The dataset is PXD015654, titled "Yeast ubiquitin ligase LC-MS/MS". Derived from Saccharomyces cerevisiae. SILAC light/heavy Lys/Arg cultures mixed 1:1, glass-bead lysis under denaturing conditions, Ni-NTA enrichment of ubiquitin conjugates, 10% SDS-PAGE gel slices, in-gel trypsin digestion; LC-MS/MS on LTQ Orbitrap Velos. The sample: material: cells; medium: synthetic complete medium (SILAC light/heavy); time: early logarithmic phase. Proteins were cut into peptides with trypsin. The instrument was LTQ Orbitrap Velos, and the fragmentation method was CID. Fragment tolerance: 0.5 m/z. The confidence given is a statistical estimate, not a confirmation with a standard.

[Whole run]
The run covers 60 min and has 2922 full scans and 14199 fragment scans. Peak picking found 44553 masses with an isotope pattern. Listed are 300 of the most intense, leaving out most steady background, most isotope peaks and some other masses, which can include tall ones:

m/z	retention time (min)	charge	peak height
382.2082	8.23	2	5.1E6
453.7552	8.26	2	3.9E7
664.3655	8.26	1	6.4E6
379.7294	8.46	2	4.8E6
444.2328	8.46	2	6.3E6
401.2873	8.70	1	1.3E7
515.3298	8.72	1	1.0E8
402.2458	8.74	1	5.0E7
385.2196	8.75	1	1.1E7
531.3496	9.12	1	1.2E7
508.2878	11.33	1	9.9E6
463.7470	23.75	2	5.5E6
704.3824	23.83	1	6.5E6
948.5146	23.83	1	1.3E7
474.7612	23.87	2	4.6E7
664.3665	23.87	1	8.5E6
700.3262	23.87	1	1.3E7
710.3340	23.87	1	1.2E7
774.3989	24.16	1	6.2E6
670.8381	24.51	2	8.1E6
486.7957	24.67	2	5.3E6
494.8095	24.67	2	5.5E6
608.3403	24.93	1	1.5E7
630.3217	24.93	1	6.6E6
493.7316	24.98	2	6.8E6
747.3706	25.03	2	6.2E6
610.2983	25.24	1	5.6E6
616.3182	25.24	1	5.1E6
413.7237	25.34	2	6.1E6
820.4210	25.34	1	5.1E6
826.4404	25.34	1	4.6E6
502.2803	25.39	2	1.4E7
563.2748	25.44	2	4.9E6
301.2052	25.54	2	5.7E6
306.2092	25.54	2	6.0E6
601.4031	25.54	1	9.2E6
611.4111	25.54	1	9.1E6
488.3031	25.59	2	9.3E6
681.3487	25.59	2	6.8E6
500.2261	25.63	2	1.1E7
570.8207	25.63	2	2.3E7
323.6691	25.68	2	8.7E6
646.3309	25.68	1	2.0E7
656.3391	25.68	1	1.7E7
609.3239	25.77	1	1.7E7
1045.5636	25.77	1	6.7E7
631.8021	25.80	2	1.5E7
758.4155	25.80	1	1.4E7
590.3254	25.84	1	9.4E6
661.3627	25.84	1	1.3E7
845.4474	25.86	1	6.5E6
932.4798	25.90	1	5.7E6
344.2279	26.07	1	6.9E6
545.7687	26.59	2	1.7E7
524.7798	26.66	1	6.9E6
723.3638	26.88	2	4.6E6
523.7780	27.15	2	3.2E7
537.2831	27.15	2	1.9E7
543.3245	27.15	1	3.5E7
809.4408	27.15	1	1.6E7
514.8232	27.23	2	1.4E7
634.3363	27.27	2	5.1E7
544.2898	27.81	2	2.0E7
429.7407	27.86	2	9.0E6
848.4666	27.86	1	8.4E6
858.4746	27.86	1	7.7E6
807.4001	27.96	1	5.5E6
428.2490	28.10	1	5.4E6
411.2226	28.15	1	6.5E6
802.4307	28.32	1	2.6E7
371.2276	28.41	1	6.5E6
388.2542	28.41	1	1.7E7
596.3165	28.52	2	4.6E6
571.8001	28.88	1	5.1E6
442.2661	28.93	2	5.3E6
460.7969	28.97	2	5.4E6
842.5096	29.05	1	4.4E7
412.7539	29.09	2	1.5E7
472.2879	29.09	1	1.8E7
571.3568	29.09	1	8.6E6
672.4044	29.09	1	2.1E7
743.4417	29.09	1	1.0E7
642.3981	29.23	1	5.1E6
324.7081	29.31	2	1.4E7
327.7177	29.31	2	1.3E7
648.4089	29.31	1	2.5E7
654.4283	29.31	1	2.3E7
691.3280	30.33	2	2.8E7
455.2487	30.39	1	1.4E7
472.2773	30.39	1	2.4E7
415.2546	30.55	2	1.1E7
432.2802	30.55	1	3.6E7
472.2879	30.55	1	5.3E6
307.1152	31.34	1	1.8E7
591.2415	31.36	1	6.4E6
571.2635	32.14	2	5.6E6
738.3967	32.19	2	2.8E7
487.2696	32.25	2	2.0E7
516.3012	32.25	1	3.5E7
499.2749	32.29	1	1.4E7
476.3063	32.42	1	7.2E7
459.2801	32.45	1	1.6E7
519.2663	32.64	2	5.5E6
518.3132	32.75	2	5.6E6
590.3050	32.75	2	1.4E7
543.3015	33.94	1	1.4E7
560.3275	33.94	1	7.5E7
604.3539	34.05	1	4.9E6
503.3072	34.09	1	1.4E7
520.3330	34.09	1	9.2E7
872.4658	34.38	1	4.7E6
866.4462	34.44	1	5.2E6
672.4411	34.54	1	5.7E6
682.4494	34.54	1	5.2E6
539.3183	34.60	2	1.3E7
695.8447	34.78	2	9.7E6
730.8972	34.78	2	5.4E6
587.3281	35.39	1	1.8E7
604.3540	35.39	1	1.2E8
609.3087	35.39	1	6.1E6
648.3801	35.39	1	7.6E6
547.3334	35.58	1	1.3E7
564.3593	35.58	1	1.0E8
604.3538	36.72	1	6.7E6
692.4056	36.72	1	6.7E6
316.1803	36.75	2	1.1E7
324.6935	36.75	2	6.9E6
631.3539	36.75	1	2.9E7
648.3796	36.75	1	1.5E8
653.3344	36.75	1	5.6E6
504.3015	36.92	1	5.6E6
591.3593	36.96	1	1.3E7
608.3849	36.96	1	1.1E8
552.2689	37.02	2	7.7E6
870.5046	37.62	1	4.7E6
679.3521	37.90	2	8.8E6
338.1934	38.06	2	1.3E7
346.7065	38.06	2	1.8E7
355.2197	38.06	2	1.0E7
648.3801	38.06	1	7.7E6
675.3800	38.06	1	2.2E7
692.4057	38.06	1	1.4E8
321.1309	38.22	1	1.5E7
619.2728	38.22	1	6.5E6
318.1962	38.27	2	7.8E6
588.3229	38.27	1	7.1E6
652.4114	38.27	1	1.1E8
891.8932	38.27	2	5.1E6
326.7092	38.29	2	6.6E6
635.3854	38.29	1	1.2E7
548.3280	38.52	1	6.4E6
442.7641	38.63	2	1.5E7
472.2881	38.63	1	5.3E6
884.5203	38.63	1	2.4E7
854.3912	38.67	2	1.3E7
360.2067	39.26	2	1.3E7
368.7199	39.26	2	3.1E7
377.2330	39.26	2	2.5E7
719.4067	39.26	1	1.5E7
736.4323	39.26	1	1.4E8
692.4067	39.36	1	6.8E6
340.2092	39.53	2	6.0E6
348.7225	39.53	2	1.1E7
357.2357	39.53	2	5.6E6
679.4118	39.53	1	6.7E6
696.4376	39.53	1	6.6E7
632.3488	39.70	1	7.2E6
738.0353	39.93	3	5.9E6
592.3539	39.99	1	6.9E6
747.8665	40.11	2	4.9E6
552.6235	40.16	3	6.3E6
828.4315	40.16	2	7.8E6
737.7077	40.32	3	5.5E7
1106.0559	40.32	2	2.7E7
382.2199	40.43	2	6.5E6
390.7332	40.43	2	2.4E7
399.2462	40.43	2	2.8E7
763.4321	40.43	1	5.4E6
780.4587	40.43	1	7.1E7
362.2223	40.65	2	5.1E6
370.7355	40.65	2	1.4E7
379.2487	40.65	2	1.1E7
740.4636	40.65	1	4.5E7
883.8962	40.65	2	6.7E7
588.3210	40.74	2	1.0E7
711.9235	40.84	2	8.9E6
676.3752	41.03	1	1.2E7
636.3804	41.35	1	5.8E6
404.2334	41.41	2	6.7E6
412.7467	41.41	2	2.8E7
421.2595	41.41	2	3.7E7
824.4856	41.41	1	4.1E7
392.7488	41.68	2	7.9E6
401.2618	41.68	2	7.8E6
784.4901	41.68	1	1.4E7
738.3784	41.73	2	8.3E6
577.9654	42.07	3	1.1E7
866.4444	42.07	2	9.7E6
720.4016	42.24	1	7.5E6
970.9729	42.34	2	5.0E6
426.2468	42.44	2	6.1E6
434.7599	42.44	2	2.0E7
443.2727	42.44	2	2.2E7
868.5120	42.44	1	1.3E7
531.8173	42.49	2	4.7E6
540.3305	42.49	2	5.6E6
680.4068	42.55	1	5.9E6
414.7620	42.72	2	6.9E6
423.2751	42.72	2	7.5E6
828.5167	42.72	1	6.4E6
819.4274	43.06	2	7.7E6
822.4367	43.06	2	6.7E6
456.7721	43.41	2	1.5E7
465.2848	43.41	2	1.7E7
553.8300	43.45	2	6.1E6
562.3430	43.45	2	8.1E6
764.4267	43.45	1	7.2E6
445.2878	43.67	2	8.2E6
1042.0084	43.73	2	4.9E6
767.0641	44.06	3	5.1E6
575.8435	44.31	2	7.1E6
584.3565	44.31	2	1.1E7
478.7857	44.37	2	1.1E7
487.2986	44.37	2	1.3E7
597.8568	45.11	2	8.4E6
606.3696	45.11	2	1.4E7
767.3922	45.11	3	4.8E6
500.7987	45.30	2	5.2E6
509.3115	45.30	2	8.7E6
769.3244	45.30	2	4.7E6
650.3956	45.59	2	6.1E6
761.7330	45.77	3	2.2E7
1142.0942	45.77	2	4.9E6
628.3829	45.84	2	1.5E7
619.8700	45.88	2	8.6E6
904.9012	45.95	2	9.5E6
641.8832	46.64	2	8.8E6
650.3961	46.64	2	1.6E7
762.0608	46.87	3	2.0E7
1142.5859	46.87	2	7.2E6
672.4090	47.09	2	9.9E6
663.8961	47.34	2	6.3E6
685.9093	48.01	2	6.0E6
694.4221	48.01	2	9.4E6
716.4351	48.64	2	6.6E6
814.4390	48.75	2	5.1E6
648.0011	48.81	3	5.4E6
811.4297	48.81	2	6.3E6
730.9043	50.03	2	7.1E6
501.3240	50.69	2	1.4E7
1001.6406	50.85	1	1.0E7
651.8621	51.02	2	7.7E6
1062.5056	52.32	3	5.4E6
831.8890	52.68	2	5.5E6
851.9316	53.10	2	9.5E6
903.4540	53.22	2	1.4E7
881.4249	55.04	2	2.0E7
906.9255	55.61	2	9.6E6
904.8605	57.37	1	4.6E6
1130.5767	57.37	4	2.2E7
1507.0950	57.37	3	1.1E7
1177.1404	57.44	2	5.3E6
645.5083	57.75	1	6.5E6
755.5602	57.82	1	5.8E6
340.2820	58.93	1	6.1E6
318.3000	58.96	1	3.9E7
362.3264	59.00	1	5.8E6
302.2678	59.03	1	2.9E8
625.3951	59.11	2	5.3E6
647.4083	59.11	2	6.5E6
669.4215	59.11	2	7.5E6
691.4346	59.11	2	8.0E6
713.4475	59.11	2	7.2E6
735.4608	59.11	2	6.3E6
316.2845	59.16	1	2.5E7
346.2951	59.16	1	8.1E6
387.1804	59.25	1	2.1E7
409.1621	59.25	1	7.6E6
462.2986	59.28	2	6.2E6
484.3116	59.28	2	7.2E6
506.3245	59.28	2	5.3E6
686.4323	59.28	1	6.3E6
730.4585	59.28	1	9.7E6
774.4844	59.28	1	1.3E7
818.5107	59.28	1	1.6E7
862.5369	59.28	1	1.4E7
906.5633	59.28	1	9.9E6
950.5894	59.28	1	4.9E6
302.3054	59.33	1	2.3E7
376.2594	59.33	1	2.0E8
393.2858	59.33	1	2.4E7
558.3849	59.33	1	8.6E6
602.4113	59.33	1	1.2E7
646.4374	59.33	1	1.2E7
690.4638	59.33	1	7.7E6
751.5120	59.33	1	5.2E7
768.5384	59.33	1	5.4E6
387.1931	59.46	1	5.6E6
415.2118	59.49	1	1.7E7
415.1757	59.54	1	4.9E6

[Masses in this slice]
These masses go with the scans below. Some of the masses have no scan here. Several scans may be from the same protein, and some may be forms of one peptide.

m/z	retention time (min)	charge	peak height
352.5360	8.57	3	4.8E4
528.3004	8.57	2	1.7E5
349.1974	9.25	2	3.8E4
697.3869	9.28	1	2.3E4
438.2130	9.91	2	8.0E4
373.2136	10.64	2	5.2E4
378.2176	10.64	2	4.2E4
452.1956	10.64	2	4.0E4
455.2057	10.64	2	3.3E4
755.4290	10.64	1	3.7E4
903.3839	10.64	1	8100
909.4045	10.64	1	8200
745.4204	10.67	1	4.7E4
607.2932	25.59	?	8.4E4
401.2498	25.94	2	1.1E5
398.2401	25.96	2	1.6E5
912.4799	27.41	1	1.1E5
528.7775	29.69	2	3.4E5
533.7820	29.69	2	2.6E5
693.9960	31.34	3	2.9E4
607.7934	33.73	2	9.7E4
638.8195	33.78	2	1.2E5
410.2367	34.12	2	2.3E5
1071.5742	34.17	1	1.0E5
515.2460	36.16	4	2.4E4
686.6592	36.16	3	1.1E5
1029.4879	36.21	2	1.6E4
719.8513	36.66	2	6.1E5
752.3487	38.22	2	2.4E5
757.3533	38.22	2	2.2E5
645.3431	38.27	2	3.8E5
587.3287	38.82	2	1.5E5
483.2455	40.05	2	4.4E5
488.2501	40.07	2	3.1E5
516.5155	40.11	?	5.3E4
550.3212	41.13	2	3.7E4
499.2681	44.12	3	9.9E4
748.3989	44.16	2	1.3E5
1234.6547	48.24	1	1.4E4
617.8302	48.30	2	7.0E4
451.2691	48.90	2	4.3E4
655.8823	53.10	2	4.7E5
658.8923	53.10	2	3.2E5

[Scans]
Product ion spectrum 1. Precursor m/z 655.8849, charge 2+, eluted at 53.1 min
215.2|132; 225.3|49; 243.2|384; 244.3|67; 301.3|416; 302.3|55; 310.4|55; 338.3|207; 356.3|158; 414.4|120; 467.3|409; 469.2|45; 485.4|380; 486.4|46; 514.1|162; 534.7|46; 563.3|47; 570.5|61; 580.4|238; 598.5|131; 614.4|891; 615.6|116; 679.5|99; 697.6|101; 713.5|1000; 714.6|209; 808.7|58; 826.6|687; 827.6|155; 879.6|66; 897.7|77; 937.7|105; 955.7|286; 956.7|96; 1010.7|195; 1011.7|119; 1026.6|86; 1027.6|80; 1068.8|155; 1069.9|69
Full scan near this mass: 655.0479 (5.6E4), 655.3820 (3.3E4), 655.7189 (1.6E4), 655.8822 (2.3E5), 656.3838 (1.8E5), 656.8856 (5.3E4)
Best match: ELLELVEALGPK (almost certain, 99%)
Explained peaks: y2 at 244.3 | y3 at 301.3 | y4 at 414.4 | y6 at 614.4 | y7 at 713.5 | y8 at 826.6 | y9 at 955.7 | y10 at 1068.8 | b2 at 243.2 | b3 at 356.3 | b5 at 598.5 | b6 at 697.6 | b8 at 897.7 | b9 at 1010.7 | y9-18 at 937.7 | b2-18 at 225.3 | b3-18 at 338.3 | b5-18 at 580.4 | b6-18 at 679.5 | b8-18 at 879.6 | a2 at 215.2 | a5 at 570.5 | b4-18 or y5-18 at 467.3 | y5 or b4 at 485.4 | y6 M+1 at 615.6 | y7 M+1 at 714.6 | y8 M+1 at 827.6 | y9 M+1 at 956.7 | b9 M+1 at 1011.7 | y10 M+1 at 1069.9

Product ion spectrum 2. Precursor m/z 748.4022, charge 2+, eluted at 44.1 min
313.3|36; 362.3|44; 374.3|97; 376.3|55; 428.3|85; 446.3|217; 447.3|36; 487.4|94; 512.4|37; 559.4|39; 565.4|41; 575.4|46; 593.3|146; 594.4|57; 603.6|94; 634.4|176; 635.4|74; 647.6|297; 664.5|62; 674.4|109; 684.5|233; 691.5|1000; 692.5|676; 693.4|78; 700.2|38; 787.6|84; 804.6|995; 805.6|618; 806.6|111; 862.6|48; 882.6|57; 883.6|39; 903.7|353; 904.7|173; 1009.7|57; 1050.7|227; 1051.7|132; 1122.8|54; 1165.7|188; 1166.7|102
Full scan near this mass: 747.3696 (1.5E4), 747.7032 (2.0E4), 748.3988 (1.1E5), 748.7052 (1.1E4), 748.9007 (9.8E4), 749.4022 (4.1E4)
Best match: SDKDFVIGFIAQR (almost certain, 99%)
Explained peaks: y3 at 374.3 | y4 at 487.4 | y5 at 634.4 | y6 at 691.5 | y7 at 804.6 | y8 at 903.7 | y9 at 1050.7 | y10 at 1165.7 | y11(2+) at 647.6 | b4 at 446.3 | b5 at 593.3 | b8 at 862.6 | b9 at 1009.7 | b10 at 1122.8 | b3-18 at 313.3 | b4-18 at 428.3 | b5-18 at 575.4 | b6-18 at 674.4 | a5 at 565.4 | a6 at 664.5 | y7-17 or b7-18 at 787.6 | b4 M+1 at 447.3 | b5 M+1 at 594.4 | y5 M+1 at 635.4 | y8 M+1 at 904.7 | y9 M+1 at 1051.7 | y10 M+1 at 1166.7

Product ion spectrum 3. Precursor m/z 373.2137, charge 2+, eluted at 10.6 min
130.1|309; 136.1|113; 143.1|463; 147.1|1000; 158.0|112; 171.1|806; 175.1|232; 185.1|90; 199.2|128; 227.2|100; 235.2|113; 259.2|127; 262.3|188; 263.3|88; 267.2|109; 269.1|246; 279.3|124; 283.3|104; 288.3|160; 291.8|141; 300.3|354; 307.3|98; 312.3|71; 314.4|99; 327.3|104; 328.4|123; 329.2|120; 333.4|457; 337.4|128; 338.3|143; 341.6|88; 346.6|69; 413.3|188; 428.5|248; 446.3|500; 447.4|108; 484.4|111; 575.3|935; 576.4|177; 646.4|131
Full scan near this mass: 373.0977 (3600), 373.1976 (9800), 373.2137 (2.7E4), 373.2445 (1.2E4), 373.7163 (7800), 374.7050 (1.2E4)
Best match: VAELASR (almost certain, 99%)
Explained peaks: y1 at 175.1 | y2 at 262.3 | y3 at 333.4 | y4 at 446.3 | y5 at 575.3 | y5(2+) at 288.3 | y6 at 646.4 | b2 at 171.1 | b3 at 300.3 | b4 at 413.3 | b5 at 484.4 | a2 at 143.1 | y4 M+1 at 447.4 | y5 M+1 at 576.4

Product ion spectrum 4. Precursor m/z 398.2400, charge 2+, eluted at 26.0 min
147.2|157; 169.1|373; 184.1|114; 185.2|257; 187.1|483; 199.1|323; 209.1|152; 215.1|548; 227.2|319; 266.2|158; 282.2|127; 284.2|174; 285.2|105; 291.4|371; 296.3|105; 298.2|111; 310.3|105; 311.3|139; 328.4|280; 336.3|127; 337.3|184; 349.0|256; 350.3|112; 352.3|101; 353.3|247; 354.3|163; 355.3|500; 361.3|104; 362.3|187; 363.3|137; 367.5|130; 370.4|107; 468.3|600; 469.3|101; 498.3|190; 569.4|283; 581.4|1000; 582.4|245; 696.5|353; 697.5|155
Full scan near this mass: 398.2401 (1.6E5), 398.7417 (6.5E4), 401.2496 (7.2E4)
Best match: VDLLAHK (almost certain, 99%)
Explained peaks: y1 at 147.2 | y2 at 284.2 | y3 at 355.3 | y4 at 468.3 | y5 at 581.4 | y5(2+) at 291.4 | y6 at 696.5 | b2 at 215.1 | b3 at 328.4 | y2-18 at 266.2 | y3-18 at 337.3 | b3-18 at 310.3 | a2 at 187.1 | y4 M+1 at 469.3 | y5 M+1 at 582.4 | y6 M+1 at 697.5

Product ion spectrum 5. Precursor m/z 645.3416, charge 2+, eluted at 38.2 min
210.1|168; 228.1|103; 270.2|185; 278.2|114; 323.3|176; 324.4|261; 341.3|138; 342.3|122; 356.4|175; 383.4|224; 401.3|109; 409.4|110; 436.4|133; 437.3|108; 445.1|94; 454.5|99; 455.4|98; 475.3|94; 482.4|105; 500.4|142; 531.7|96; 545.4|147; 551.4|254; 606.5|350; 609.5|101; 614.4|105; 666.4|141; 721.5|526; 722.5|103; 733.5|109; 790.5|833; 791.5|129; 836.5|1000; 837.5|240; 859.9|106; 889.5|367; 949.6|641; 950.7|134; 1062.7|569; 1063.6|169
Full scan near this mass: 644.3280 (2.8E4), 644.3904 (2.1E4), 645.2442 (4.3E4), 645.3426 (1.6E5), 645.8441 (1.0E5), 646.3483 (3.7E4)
Best match: QVLLDDNTLMK (almost certain, 99%)
Explained peaks: y2 at 278.2 | y5 at 606.5 | y6 at 721.5 | y7 at 836.5 | y8 at 949.6 | y9 at 1062.7 | b2 at 228.1 | b3 at 341.3 | b4 at 454.5 | b3-18 at 323.3 | b3-17 at 324.4 | b4-18 at 436.4 | b5-18 at 551.4 | b6-18 at 666.4 | y4-17 or y8(2+) at 475.3 | y6 M+1 at 722.5 | y7 M+1 at 837.5 | y8 M+1 at 950.7 | y9 M+1 at 1063.6

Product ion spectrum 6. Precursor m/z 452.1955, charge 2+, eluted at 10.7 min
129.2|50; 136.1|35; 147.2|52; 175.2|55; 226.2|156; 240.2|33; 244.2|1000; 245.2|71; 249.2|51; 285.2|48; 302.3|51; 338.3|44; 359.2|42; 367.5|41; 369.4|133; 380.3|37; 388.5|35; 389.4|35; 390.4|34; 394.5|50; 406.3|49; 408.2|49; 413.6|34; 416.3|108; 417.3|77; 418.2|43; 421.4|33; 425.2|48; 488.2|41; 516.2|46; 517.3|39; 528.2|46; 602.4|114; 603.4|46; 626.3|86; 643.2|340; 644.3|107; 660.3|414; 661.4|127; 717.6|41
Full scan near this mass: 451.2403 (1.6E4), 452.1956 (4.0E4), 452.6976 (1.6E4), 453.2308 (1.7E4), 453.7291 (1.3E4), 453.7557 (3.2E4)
Best match: WDNEDPK (almost certain, 99%)
Explained peaks: y1 at 147.2 | y2 at 244.2 | y4 at 488.2 | y5 at 602.4 | b2 at 302.3 | b3 at 416.3 | b5 at 660.3 | y1-18 at 129.2 | y2-18 at 226.2 | b4-17 at 528.2 | b5-17 at 643.2 | y5 M+1 at 603.4 | b5-17 M+1 at 644.3 | b5 M+1 at 661.4

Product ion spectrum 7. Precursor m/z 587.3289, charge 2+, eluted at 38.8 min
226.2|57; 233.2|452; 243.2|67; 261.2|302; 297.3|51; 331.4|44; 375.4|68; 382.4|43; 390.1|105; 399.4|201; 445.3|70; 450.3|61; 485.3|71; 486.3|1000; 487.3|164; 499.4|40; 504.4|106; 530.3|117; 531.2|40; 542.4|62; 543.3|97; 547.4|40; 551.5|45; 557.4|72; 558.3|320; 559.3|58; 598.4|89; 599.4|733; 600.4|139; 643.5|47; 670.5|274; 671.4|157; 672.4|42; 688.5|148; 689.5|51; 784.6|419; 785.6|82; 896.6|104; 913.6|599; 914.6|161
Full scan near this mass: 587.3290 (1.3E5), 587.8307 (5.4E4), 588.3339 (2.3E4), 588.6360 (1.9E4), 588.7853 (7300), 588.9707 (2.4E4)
Best match: FLENAISTIR[+10.0083] (almost certain, 99%)
Explained peaks: y3 at 399.4 | y4 at 486.3 | y5 at 599.4 | y6 at 670.5 | y7 at 784.6 | y8 at 913.6 | b2 at 261.2 | b4 at 504.4 | b6 at 688.5 | y3-17 at 382.4 | y8-17 at 896.6 | b2-18 at 243.2 | b5-18 at 557.4 | b5-17 at 558.3 | a2 at 233.2 | a5 at 547.4 | b5-17 M+1 at 559.3 | y5 M+1 at 600.4 | b6 M+1 at 689.5 | y7 M+1 at 785.6 | y8 M+1 at 914.6

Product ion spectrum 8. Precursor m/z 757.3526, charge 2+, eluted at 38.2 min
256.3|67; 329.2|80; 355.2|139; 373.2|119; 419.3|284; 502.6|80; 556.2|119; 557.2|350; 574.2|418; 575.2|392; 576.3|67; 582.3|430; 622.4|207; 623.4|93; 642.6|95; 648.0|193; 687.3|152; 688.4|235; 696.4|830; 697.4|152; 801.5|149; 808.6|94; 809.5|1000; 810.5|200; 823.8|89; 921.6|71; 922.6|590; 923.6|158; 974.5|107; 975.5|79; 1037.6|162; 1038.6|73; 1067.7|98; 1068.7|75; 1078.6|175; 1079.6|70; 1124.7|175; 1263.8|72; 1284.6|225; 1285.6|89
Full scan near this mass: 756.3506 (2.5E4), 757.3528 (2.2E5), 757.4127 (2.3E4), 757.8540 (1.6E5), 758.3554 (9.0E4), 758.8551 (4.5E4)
Best match: QTC[+57.0215]SDILNYYAR[+10.0083] (almost certain, 99%)
Explained peaks: y2 at 256.3 | y3 at 419.3 | y4 at 582.3 | y5 at 696.4 | y6 at 809.5 | y7 at 922.6 | y8 at 1037.6 | y9 at 1124.7 | y10 at 1284.6 | b3-17 at 373.2 | b5-18 at 574.2 | b6-18 at 687.3 | b6-17 at 688.4 | b9-17 at 1078.6 | y5 M+1 at 697.4 | y6 M+1 at 810.5 | y7 M+1 at 923.6 | y8 M+1 at 1038.6 | b9-17 M+1 at 1079.6 | y10 M+1 at 1285.6

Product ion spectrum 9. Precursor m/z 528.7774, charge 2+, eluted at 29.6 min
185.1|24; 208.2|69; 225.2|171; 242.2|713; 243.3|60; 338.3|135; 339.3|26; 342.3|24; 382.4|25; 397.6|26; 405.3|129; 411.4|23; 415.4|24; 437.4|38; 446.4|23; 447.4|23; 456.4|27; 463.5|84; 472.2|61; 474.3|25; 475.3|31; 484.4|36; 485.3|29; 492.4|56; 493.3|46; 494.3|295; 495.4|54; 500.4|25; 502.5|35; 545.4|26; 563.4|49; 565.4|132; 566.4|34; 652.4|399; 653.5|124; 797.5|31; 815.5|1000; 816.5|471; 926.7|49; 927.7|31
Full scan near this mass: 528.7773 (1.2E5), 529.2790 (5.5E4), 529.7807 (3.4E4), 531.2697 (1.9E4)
Best match: LQYSAGVYR (almost certain, 99%)
Explained peaks: y2 at 338.3 | y3 at 437.4 | y4 at 494.3 | y5 at 565.4 | y6 at 652.4 | y7 at 815.5 | b2 at 242.2 | b3 at 405.3 | b4 at 492.4 | b5 at 563.4 | y7-18 at 797.5 | y8-18(2+) at 463.5 | b2-17 at 225.2 | b4-18 at 474.3 | b4-17 at 475.3 | b5-18 at 545.4 | y4 M+1 at 495.4 | y5 M+1 at 566.4 | y6 M+1 at 653.5 | y7 M+1 at 816.5

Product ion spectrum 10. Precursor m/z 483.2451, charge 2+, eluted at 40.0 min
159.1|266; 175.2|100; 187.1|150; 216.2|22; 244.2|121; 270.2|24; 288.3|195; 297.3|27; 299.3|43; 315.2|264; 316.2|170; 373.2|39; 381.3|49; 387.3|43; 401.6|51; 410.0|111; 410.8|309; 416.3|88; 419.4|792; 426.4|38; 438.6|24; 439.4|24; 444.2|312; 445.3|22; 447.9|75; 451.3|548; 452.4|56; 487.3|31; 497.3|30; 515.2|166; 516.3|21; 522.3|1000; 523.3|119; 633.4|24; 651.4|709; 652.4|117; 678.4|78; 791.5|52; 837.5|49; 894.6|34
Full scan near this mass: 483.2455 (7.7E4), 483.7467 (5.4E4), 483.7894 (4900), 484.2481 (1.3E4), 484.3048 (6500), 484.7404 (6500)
Best match: AGWEAYLR (almost certain, 99%)
Explained peaks: y1 at 175.2 | y2 at 288.3 | y3 at 451.3 | y4 at 522.3 | y5 at 651.4 | y6 at 837.5 | y6(2+) at 419.4 | y7 at 894.6 | y7(2+) at 447.9 | b3 at 315.2 | b4 at 444.2 | b5 at 515.2 | b6 at 678.4 | b7 at 791.5 | y2-18 at 270.2 | y5-18 at 633.4 | b3-18 at 297.3 | b4-18 at 426.4 | b5-18 at 497.3 | a4 at 416.3 | a5 at 487.3 | W immonium at 159.1 | b4 M+1 at 445.3 | y3 M+1 at 452.4 | b5 M+1 at 516.3 | y4 M+1 at 523.3 | y5 M+1 at 652.4

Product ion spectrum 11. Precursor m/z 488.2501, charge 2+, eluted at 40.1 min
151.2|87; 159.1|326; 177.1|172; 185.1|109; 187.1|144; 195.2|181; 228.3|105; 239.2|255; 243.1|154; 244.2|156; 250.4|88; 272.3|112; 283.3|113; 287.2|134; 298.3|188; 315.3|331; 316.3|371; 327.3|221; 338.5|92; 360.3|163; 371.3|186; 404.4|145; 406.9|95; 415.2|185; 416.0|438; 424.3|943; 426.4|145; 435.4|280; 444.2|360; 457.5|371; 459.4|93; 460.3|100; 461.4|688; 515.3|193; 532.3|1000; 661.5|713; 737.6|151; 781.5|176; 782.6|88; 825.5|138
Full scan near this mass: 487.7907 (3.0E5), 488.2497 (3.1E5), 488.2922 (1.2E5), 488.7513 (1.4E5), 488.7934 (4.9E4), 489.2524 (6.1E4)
Compared with scan 10, this peptide measures about 10.01 Da heavier. Recurring here: scan 10's b3, b4 and b5. Moved by the same mass: that scan's y1 to 185.1, y2 to 298.3, y3 to 461.4, y4 to 532.3, y5 to 661.5.
Best match: AGWEAYLR[+10.0083] (almost certain, 99%)
Explained peaks: y1 at 185.1 | y2 at 298.3 | y3 at 461.4 | y4 at 532.3 | y5 at 661.5 | y6(2+) at 424.3 | b3 at 315.3 | b4 at 444.2 | b5 at 515.3 | a3 at 287.2 | W immonium at 159.1

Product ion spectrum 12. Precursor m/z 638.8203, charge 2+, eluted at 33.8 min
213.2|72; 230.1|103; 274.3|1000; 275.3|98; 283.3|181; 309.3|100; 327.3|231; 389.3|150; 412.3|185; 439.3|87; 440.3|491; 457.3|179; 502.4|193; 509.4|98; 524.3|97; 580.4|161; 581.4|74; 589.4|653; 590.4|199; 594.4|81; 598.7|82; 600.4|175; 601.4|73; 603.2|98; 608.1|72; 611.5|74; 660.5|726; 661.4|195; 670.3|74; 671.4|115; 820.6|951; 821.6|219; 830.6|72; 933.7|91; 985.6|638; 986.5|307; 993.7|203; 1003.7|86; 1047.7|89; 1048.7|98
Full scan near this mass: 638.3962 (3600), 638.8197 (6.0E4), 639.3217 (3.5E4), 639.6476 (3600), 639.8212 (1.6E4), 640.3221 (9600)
Best match: QTNLC[+57.0215]ASLDVR (almost certain, 99%)
Explained peaks: y2 at 274.3 | y3 at 389.3 | y4 at 502.4 | y5 at 589.4 | y6 at 660.5 | y7 at 820.6 | y9 at 1047.7 | y9(2+) at 524.3 | b2 at 230.1 | b4 at 457.3 | b9 at 1003.7 | b2-17 at 213.2 | b3-17 at 327.3 | b4-18 at 439.3 | b4-17 at 440.3 | b5-17 at 600.4 | b6-18 at 670.3 | b6-17 at 671.4 | b9-18 at 985.6 | y5 M+1 at 590.4 | b5-17 M+1 at 601.4 | y6 M+1 at 661.4 | y7 M+1 at 821.6 | b9-18 M+1 at 986.5

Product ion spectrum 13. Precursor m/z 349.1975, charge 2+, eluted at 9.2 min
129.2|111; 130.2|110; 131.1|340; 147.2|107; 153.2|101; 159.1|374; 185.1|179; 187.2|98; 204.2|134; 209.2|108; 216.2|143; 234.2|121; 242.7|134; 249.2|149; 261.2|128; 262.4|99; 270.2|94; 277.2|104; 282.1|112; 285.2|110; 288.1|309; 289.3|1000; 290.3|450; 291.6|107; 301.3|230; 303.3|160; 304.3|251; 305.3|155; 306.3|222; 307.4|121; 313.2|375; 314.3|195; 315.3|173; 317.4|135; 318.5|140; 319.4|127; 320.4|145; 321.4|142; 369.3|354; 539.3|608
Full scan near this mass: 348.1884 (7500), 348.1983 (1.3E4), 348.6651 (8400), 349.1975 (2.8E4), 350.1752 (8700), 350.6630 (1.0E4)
Best match: SAGLSPR[+10.0083] (almost certain, 99%)
Explained peaks: y1 at 185.1 | y2 at 282.1 | y3 at 369.3 | y5 at 539.3 | y5(2+) at 270.2 | b2 at 159.1 | b3 at 216.2 | a2 at 131.1

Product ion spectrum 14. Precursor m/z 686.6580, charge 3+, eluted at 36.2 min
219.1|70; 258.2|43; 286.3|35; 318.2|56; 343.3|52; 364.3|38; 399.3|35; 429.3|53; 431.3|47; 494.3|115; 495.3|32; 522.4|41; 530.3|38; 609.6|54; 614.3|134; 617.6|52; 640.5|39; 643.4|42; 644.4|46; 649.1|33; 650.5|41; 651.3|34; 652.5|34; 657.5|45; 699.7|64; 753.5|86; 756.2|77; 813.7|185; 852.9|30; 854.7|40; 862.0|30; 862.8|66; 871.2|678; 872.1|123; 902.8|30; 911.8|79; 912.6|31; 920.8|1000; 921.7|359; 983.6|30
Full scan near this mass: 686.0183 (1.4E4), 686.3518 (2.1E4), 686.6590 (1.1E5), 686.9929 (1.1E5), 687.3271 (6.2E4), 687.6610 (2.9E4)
Best match: SMVDDIYNHETASTPHIK (almost certain, 99%)
Explained peaks: y4 at 494.3 | y7 at 753.5 | y8 at 854.7 | y9 at 983.6 | y13(2+) at 756.2 | y14(2+) at 813.7 | y15(2+) at 871.2 | y16(2+) at 920.8 | y16(3+) at 614.3 | b2 at 219.1 | b3 at 318.2 | b6-18 at 643.4 | y4 M+1 at 495.3

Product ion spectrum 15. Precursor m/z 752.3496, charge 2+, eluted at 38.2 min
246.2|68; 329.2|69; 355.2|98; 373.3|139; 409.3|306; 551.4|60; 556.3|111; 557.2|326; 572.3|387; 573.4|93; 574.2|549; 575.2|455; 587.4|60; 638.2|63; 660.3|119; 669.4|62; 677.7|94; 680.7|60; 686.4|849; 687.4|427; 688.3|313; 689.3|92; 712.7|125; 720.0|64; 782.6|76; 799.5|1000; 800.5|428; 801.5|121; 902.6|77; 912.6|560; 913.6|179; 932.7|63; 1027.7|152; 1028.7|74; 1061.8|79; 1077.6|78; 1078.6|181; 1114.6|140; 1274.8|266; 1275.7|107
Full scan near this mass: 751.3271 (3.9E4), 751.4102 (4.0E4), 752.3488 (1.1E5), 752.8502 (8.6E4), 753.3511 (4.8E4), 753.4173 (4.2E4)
Compared with scan 8, this peptide measures about 10.01 Da lighter. Shifted by that mass: scan 8's y2 to 246.2, y3 to 409.3, y4 to 572.3, y5 to 686.4, y6 to 799.5.
Best match: QTC[+57.0215]SDILNYYAR (almost certain, 99%)
Explained peaks: y2 at 246.2 | y3 at 409.3 | y4 at 572.3 | y5 at 686.4 | y6 at 799.5 | y7 at 912.6 | y8 at 1027.7 | y9 at 1114.6 | y10 at 1274.8 | y10(2+) at 638.2 | b8 at 932.7 | y5-17 at 669.4 | y6-17 at 782.6 | b3-17 at 373.3 | b5-18 at 574.2 | b9-18 at 1077.6 | b9-17 at 1078.6 | y4 M+1 at 573.4 | y5 M+1 at 687.4 | y6 M+1 at 800.5 | y7 M+1 at 913.6 | y8 M+1 at 1028.7 | y10 M+1 at 1275.7

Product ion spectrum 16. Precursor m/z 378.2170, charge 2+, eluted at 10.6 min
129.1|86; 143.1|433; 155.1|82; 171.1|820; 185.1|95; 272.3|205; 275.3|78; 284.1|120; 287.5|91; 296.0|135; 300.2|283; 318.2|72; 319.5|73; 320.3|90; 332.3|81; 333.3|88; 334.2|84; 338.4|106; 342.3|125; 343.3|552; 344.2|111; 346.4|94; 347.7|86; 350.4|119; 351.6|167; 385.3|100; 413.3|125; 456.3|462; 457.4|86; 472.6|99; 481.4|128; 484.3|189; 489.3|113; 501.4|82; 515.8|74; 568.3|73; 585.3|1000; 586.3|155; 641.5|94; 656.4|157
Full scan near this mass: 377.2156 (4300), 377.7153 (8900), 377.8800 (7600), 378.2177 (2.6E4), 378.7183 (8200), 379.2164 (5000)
Relative to scan 3, the neutral mass is about 10.01 Da heavier. Recurring here: that scan's b2, b3, b4 and b5. Moved by the same mass: that scan's y1 to 185.1, y3 to 343.3, y4 to 456.3, y5 to 585.3, y6 to 656.4.
Best match: VAELASR[+10.0083] (almost certain, 99%)
Explained peaks: y1 at 185.1 | y3 at 343.3 | y4 at 456.3 | y5 at 585.3 | y6 at 656.4 | b2 at 171.1 | b3 at 300.2 | b4 at 413.3 | b5 at 484.3 | y5-17 at 568.3 | a2 at 143.1 | a4 at 385.3 | y2 or a3 at 272.3 | y4 M+1 at 457.4 | y5 M+1 at 586.3

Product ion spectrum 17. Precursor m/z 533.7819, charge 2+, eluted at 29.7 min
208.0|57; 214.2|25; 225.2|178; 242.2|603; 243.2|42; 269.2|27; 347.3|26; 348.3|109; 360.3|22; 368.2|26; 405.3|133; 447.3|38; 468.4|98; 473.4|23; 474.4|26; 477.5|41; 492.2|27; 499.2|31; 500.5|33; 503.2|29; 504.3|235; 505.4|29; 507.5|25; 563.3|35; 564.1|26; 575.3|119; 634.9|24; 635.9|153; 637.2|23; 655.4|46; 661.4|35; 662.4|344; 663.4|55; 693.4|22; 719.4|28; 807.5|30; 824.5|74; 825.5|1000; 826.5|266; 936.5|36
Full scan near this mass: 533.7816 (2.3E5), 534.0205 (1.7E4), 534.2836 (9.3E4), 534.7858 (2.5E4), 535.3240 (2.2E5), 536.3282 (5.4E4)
Relative to scan 9, this peptide measures about 10.01 Da heavier. Recurring here: scan 9's b2, b3, b4 and b5. Moved by the same mass: scan 9's y2 to 348.3, y3 to 447.3, y4 to 504.3, y5 to 575.3, y6 to 662.4.
Best match: LQYSAGVYR[+10.0083] (almost certain, 99%)
Explained peaks: y2 at 348.3 | y3 at 447.3 | y4 at 504.3 | y5 at 575.3 | y6 at 662.4 | y7 at 825.5 | b2 at 242.2 | b3 at 405.3 | b4 at 492.2 | b5 at 563.3 | b7 at 719.4 | y7-18 at 807.5 | y8-17 at 936.5 | y8-18(2+) at 468.4 | b2-17 at 225.2 | b4-18 at 474.4 | a2 at 214.2 | y4 M+1 at 505.4 | y6 M+1 at 663.4 | y7 M+1 at 826.5

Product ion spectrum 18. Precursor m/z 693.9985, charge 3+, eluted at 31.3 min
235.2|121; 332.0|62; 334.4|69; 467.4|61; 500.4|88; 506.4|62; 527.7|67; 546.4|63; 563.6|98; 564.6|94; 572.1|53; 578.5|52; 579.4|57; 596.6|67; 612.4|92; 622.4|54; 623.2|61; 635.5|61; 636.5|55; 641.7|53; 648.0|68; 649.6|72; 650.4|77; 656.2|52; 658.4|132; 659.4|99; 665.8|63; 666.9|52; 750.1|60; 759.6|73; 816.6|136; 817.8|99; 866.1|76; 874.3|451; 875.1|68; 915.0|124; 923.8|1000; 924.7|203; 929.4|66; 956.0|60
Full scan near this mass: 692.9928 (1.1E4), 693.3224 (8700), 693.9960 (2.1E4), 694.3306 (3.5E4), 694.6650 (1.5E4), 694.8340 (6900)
Best match: SM[+15.9949]VDDIYNHETASTPHIK[+6.0201] (highly likely, 90%)
Explained peaks: y4 at 500.4 | y7 at 759.6 | y14(2+) at 816.6 | y15(2+) at 874.3 | y16(2+) at 923.8 | b2 at 235.2 | b3 at 334.4 | y13-18(2+) at 750.1

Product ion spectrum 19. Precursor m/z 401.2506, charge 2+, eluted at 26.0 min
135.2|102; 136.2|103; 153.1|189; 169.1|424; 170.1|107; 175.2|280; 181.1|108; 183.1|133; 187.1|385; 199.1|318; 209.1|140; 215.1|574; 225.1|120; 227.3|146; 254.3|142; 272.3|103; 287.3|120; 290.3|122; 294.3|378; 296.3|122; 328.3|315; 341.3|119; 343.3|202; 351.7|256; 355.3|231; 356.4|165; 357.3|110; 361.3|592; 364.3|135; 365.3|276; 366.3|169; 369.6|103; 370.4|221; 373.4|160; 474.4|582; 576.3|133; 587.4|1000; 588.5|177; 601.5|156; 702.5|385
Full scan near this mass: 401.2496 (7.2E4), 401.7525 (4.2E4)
Against scan 4, the neutral mass is about 6.02 Da heavier. The peaks in common include scan 4's b2 and b3. Shifted by that mass: scan 4's y1 to 153.1, y2 to 290.3, y3 to 361.3, y4 to 474.4, y5 to 587.4.
Best match: VDLLAHK[+6.0201] (almost certain, 99%)
Explained peaks: y1 at 153.1 | y2 at 290.3 | y3 at 361.3 | y4 at 474.4 | y5 at 587.4 | y5(2+) at 294.3 | y6 at 702.5 | b2 at 215.1 | b3 at 328.3 | y1-18 at 135.2 | y1-17 at 136.2 | y2-18 at 272.3 | a2 at 187.1 | y5 M+1 at 588.5

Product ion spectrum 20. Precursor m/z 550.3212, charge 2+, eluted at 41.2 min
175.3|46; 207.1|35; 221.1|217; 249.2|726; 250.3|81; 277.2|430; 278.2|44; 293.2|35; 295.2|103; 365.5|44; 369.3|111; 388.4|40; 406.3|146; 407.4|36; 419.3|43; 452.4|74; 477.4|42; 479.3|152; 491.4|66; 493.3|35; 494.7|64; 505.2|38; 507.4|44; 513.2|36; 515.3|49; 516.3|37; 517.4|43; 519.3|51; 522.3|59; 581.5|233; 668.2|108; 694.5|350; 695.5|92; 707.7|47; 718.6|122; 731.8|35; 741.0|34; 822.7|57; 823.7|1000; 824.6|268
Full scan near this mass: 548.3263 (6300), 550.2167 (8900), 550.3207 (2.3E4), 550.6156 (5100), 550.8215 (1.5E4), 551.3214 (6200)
Best match: YLEIESVIK[+6.0201] (almost certain, 99%)
Explained peaks: y3 at 365.5 | y4 at 452.4 | y5 at 581.5 | y6 at 694.5 | y7 at 823.7 | b2 at 277.2 | b3 at 406.3 | b4 at 519.3 | a2 at 249.2 | a4 at 491.4 | b3 M+1 at 407.4 | y6 M+1 at 695.5 | y7 M+1 at 824.6

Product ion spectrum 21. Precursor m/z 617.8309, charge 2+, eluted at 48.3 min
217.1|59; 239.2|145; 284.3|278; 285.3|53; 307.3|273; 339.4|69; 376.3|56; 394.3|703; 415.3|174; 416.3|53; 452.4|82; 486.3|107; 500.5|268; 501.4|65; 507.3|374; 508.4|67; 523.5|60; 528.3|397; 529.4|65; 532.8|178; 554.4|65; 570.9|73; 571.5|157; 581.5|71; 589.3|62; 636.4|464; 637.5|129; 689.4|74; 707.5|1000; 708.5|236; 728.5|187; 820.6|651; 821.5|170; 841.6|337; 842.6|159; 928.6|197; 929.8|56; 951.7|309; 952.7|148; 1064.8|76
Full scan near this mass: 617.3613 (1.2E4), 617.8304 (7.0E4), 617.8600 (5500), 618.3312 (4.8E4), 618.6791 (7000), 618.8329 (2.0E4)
Best match: GLLMLAELSC[+57.0215]K (almost certain, 99%)
Explained peaks: y2 at 307.3 | y3 at 394.3 | y4 at 507.3 | y5 at 636.4 | y6 at 707.5 | y7 at 820.6 | y8 at 951.7 | y9 at 1064.8 | y9(2+) at 532.8 | y10(2+) at 589.3 | b3 at 284.3 | b4 at 415.3 | b5 at 528.3 | b7 at 728.5 | b8 at 841.6 | b9 at 928.6 | y3-18 at 376.3 | y6-18 at 689.4 | b6-18 at 581.5 | a5 at 500.5 | a6 at 571.5 | b4 M+1 at 416.3 | y4 M+1 at 508.4 | b5 M+1 at 529.4 | y5 M+1 at 637.5 | y6 M+1 at 708.5 | y7 M+1 at 821.5 | b8 M+1 at 842.6 | b9 M+1 at 929.8 | y8 M+1 at 952.7

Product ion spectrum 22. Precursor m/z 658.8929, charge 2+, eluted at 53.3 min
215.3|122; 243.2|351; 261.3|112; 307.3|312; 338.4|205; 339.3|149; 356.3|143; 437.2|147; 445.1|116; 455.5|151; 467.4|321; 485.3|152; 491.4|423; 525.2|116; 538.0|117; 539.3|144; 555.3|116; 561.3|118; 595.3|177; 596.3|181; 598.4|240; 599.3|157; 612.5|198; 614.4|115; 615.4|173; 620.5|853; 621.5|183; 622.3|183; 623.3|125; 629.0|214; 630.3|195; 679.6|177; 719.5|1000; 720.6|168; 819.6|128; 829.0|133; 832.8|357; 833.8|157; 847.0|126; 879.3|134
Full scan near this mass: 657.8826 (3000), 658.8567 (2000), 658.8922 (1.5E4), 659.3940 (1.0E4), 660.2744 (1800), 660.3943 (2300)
Relative to scan 1, the neutral mass is about 6.02 Da heavier. Recurring here: that scan's b2, b3 and b5. Moved by the same mass: that scan's y3 to 307.3, y6 to 620.5, y7 to 719.5, y8 to 832.8.
Best match: ELLELVEALGPK[+6.0201] (almost certain, 99%)
Explained peaks: y3 at 307.3 | y5 at 491.4 | y6 at 620.5 | y7 at 719.5 | y8 at 832.8 | y10(2+) at 538.0 | b2 at 243.2 | b3 at 356.3 | b4 at 485.3 | b5 at 598.4 | b4-18 at 467.4 | a2 at 215.3 | y6 M+1 at 621.5 | y7 M+1 at 720.6 | y8 M+1 at 833.8

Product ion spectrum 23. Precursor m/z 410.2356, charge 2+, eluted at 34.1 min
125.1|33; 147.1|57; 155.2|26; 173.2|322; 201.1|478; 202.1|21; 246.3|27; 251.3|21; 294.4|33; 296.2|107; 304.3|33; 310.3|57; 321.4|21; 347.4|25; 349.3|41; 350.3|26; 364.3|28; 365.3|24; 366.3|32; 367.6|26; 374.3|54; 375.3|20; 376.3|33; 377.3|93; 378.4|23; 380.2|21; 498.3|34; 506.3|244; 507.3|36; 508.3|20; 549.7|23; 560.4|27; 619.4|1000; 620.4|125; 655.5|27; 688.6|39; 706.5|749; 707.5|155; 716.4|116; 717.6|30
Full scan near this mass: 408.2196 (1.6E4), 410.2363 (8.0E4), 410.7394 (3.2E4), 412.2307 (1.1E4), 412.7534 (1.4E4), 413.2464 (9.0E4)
Best match: ISIEMVK (almost certain, 99%)
Explained peaks: y1 at 147.1 | y2 at 246.3 | y3 at 377.3 | y4 at 506.3 | y5 at 619.4 | y5(2+) at 310.3 | y6 at 706.5 | b2 at 201.1 | b3-18 at 296.2 | a2 at 173.2 | y3 M+1 at 378.4 | y4 M+1 at 507.3 | y5 M+1 at 620.4 | y6 M+1 at 707.5

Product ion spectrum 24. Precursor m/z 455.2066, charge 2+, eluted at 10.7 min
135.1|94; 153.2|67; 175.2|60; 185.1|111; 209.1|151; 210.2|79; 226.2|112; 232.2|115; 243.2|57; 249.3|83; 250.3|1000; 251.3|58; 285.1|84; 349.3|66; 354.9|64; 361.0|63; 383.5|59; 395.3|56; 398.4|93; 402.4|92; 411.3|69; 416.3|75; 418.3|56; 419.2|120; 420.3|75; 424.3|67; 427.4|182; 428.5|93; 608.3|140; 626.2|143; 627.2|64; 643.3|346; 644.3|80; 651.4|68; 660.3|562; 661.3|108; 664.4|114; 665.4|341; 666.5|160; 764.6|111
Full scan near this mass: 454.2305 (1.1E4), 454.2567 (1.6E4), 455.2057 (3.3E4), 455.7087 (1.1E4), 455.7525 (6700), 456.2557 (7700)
Compared with scan 6, the neutral mass is about 6.02 Da heavier. The peaks in common include scan 6's b3 and b5. Shifted by that mass: that scan's y1 to 153.2, y2 to 250.3, y5 to 608.3.
Best match: WDNEDPK[+6.0201] (almost certain, 98%)
Explained peaks: y1 at 153.2 | y2 at 250.3 | y5 at 608.3 | b3 at 416.3 | b5 at 660.3 | y1-18 at 135.1 | y2-18 at 232.2 | b3-18 at 398.4 | b5-17 at 643.3 | b5-17 M+1 at 644.3 | b5 M+1 at 661.3

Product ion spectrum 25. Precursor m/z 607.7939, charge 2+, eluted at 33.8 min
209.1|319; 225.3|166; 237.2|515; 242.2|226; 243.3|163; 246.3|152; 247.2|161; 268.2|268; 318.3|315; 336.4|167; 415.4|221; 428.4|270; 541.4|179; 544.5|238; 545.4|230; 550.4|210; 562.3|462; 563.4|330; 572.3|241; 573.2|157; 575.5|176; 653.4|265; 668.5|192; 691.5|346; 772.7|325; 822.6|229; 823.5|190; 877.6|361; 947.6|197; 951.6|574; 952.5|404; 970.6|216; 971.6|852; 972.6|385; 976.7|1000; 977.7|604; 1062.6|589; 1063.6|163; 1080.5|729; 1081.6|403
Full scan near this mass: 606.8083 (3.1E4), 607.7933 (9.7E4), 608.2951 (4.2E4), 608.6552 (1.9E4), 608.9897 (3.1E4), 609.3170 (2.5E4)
Best match: K[+6.0201]EEMEFFDK[+6.0201] (almost certain, 99%)
Explained peaks: y2 at 268.2 | y3 at 415.4 | y4 at 562.3 | y5 at 691.5 | y6 at 822.6 | y7 at 951.6 | y8 at 1080.5 | b5 at 653.4 | b7 at 947.6 | b8 at 1062.6 | b2-18 at 246.3 | b2-17 at 247.2 | y7 M+1 at 952.5 | b8 M+1 at 1063.6 | y8 M+1 at 1081.6

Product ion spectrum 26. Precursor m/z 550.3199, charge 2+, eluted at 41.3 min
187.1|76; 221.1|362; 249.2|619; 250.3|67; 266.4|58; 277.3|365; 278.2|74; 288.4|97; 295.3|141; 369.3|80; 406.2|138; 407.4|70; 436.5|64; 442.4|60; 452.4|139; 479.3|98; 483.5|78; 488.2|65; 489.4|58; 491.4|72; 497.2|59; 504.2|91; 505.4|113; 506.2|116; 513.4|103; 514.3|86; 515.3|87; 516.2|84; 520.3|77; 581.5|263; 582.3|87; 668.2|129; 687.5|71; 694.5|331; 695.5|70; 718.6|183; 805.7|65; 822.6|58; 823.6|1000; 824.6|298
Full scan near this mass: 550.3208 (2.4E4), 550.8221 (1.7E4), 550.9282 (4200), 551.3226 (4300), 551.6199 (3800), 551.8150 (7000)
Same precursor as scan 20 and at about the same time. Recurring here: scan 20's b2, b3, y4, y5, y6 and y7.
Best match: YLEIESVIK[+6.0201] (almost certain, 99%)
Explained peaks: y2 at 266.4 | y4 at 452.4 | y5 at 581.5 | y6 at 694.5 | y7 at 823.6 | b2 at 277.3 | b3 at 406.2 | y7-18 at 805.7 | a2 at 249.2 | a4 at 491.4 | y5 M+1 at 582.3 | y6 M+1 at 695.5 | y7 M+1 at 824.6

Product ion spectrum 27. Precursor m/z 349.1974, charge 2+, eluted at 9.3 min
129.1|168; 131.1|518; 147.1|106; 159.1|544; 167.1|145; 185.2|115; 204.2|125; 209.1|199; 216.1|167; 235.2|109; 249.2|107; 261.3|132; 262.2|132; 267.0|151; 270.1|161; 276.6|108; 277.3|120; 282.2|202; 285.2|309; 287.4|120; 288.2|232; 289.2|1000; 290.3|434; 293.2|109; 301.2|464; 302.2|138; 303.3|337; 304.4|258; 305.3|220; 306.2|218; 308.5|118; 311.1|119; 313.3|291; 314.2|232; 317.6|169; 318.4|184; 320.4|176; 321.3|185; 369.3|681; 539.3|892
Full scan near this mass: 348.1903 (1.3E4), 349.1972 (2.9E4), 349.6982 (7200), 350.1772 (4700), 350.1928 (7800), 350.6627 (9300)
The same precursor as scan 13 and at about the same time. Recurring here: scan 13's b2, b3, y1, y2, y3 and y5.
Best match: SAGLSPR[+10.0083] (almost certain, 99%)
Explained peaks: y1 at 185.2 | y2 at 282.2 | y3 at 369.3 | y5 at 539.3 | b2 at 159.1 | b3 at 216.1 | y1-18 at 167.1 | a2 at 131.1

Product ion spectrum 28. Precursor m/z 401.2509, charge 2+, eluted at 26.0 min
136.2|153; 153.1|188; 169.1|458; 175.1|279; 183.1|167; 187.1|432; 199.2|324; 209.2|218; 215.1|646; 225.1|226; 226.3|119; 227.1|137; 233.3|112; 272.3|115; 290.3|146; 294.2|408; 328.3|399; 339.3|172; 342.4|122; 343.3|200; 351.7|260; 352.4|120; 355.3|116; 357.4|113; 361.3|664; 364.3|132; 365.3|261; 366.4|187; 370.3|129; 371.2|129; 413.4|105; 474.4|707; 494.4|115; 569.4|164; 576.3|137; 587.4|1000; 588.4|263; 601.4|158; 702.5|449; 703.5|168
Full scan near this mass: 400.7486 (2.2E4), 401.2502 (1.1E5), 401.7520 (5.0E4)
The same precursor as scan 19 and at about the same time. Shared peaks include scan 19's b3, y1, y2, y3, y4, y5, y5(2+) and y6.
Best match: VDLLAHK[+6.0201] (almost certain, 99%)
Explained peaks: y1 at 153.1 | y2 at 290.3 | y3 at 361.3 | y4 at 474.4 | y5 at 587.4 | y5(2+) at 294.2 | y6 at 702.5 | y6(2+) at 351.7 | b2 at 215.1 | b3 at 328.3 | y1-17 at 136.2 | y2-18 at 272.3 | b5-18 at 494.4 | a2 at 187.1 | y5 M+1 at 588.4 | y6 M+1 at 703.5

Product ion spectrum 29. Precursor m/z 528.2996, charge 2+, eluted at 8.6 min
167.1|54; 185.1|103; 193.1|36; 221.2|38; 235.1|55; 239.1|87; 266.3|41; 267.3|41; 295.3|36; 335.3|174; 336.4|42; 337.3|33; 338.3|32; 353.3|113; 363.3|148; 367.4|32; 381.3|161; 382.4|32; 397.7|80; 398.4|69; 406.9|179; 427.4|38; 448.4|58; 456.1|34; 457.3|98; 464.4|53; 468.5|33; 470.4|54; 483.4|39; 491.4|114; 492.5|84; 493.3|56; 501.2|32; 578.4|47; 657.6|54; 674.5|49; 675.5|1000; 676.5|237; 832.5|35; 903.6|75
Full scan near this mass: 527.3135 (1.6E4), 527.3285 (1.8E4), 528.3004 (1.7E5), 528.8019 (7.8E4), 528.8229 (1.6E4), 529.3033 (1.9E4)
Best match: AATHPSPVAAK[+6.0201] (almost certain, 99%)
Explained peaks: y3 at 295.3 | y5 at 491.4 | y6 at 578.4 | y7 at 675.5 | y8(2+) at 406.9 | y9(2+) at 457.3 | b4 at 381.3 | b9 at 832.5 | b10 at 903.6 | y7-18 at 657.6 | b4-18 at 363.3 | a4 at 353.3 | b4 M+1 at 382.4 | y7 M+1 at 676.5

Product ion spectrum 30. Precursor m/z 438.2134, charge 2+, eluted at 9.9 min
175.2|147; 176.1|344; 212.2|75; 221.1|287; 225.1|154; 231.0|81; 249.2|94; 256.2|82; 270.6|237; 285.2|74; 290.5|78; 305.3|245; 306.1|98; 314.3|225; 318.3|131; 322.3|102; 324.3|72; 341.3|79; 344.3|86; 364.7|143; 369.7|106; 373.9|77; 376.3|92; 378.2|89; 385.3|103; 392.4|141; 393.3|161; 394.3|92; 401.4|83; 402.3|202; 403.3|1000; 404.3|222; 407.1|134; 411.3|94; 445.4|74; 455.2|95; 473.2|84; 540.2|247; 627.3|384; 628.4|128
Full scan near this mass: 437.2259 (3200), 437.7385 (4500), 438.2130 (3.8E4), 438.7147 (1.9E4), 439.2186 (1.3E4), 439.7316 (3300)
Best match: FTSHPMR (almost certain, 99%)
Explained peaks: y1 at 175.2 | y3 at 403.3 | y4 at 540.2 | y5 at 627.3 | y5(2+) at 314.3 | y6(2+) at 364.7 | b2 at 249.2 | b4 at 473.2 | y3-18 at 385.3 | b3-18 at 318.3 | b4-18 at 455.2 | a2 at 221.1 | a4 at 445.4 | y3 M+1 at 404.3 | y5 M+1 at 628.4

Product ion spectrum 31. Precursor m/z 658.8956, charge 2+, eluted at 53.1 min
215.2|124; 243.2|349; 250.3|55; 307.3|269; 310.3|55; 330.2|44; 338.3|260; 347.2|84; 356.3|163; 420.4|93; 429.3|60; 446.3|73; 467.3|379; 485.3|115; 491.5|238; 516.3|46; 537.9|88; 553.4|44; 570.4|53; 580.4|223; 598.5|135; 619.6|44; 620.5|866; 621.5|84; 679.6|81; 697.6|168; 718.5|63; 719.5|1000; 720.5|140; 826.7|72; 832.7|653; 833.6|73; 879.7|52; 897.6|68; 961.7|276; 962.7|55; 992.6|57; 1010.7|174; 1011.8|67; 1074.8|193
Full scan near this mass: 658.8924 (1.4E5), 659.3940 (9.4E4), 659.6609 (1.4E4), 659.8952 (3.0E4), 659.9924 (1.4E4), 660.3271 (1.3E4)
The same precursor as scan 22 and at about the same time. Recurring here: that scan's b4, b5, y3, y5, y6, y7, y8 and y10(2+).
Best match: ELLELVEALGPK[+6.0201] (highly likely, 90%)
Explained peaks: y2 at 250.3 | y3 at 307.3 | y4 at 420.4 | y5 at 491.5 | y6 at 620.5 | y7 at 719.5 | y8 at 832.7 | y9 at 961.7 | y10 at 1074.8 | y10(2+) at 537.9 | b2 at 243.2 | b3 at 356.3 | b4 at 485.3 | b5 at 598.5 | b6 at 697.6 | b7 at 826.7 | b8 at 897.6 | b9 at 1010.7 | b3-18 at 338.3 | b4-18 at 467.3 | b5-18 at 580.4 | b6-18 at 679.6 | b8-18 at 879.7 | b9-18 at 992.6 | a2 at 215.2 | a5 at 570.4 | y6 M+1 at 621.5 | y7 M+1 at 720.5 | y8 M+1 at 833.6 | y9 M+1 at 962.7 | b9 M+1 at 1011.8

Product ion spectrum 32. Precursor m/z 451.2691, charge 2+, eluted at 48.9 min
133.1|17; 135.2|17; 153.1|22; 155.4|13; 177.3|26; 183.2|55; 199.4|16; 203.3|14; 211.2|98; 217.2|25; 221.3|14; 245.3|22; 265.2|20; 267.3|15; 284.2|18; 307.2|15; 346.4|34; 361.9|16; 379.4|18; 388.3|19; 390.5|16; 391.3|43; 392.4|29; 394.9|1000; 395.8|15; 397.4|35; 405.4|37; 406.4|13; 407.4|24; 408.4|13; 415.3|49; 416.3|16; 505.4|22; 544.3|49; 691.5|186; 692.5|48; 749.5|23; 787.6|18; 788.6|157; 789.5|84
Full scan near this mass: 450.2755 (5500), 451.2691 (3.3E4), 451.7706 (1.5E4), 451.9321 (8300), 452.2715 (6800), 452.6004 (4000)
Best match: LPFFLMK[+6.0201] (almost certain, 99%)
Explained peaks: y1 at 153.1 | y2 at 284.2 | y3 at 397.4 | y4 at 544.3 | y5 at 691.5 | y5(2+) at 346.4 | y6 at 788.6 | y6(2+) at 394.9 | b2 at 211.2 | b4 at 505.4 | b6 at 749.5 | a2 at 183.2 | y5 M+1 at 692.5 | y6 M+1 at 789.5

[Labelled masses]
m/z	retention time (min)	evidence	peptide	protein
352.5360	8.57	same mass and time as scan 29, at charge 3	AATHPSPVAAK[+6.0201]	URA3
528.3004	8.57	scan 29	AATHPSPVAAK[+6.0201]	URA3
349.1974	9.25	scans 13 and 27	SAGLSPR[+10.0083]	YGR237C
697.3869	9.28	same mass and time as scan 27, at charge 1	SAGLSPR[+10.0083]	YGR237C
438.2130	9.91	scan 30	FTSHPMR	YGR237C
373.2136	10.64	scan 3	VAELASR	PMA1 (or a close relative)
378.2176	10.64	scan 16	VAELASR[+10.0083]	PMA1 (or a close relative)
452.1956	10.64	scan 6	WDNEDPK	YGR237C
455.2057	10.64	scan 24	WDNEDPK[+6.0201]	YGR237C
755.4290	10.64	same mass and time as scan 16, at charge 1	VAELASR[+10.0083]	PMA1 (or a close relative)
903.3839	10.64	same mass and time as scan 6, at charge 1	WDNEDPK	YGR237C
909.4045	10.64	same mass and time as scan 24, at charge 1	WDNEDPK[+6.0201]	YGR237C
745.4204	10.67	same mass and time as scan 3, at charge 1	VAELASR	PMA1 (or a close relative)
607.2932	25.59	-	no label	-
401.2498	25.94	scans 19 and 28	VDLLAHK[+6.0201]	YBR053C
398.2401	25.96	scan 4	VDLLAHK	YBR053C
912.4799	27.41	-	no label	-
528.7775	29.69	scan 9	LQYSAGVYR	URA3
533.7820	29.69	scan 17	LQYSAGVYR[+10.0083]	URA3
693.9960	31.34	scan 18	SM[+15.9949]VDDIYNHETASTPHIK[+6.0201]	YGR237C
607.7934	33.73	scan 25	K[+6.0201]EEMEFFDK[+6.0201]	YGR237C
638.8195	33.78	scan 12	QTNLC[+57.0215]ASLDVR	URA3
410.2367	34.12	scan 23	ISIEMVK	YGR237C
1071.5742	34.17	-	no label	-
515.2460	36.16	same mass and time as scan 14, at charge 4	SMVDDIYNHETASTPHIK	YGR237C
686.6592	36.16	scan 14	SMVDDIYNHETASTPHIK	YGR237C
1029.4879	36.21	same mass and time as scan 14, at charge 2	SMVDDIYNHETASTPHIK	YGR237C
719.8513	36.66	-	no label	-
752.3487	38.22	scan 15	QTC[+57.0215]SDILNYYAR	YGR237C
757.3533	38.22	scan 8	QTC[+57.0215]SDILNYYAR[+10.0083]	YGR237C
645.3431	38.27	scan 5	QVLLDDNTLMK	YGR237C
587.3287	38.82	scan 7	FLENAISTIR[+10.0083]	MMT2
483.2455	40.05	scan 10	AGWEAYLR	URA3
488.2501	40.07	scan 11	AGWEAYLR[+10.0083]	URA3
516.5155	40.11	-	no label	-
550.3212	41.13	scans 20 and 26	YLEIESVIK[+6.0201]	MMT2
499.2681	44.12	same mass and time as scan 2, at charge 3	SDKDFVIGFIAQR	URA3
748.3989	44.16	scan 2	SDKDFVIGFIAQR	URA3
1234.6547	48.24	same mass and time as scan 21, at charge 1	GLLMLAELSC[+57.0215]K	URA3
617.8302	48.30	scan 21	GLLMLAELSC[+57.0215]K	URA3
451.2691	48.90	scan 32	LPFFLMK[+6.0201]	YGR237C
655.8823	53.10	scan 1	ELLELVEALGPK	URA3
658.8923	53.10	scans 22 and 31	ELLELVEALGPK[+6.0201]	URA3

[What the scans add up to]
- Scans 1, 2, 9, 10, 11, 12, 17, 21, 22, 29 and 31: 7 peptides of Orotidine 5'-phosphate decarboxylase (URA3, P03962). These scans cover residues 10-20, 29-39, 43-54, 103-111, 146-156, 174-186 and 254-261 of its 267 residues.
- Scans 5, 6, 8, 13, 14, 15, 18, 23, 24, 25, 27, 30 and 32: 9 peptides of Uncharacterized protein YGR237C (YGR237C, P50089). These scans cover residues 435-446, 455-461, 501-507, 600-608, 619-629, 667-684, 689-695, 698-704 and 708-714 of its 785 residues.
- Scans 7, 20 and 26: 2 peptides of Mitochondrial metal transporter 2 (MMT2, Q08970). These scans cover residues 362-370 and 421-430 of its 484 residues.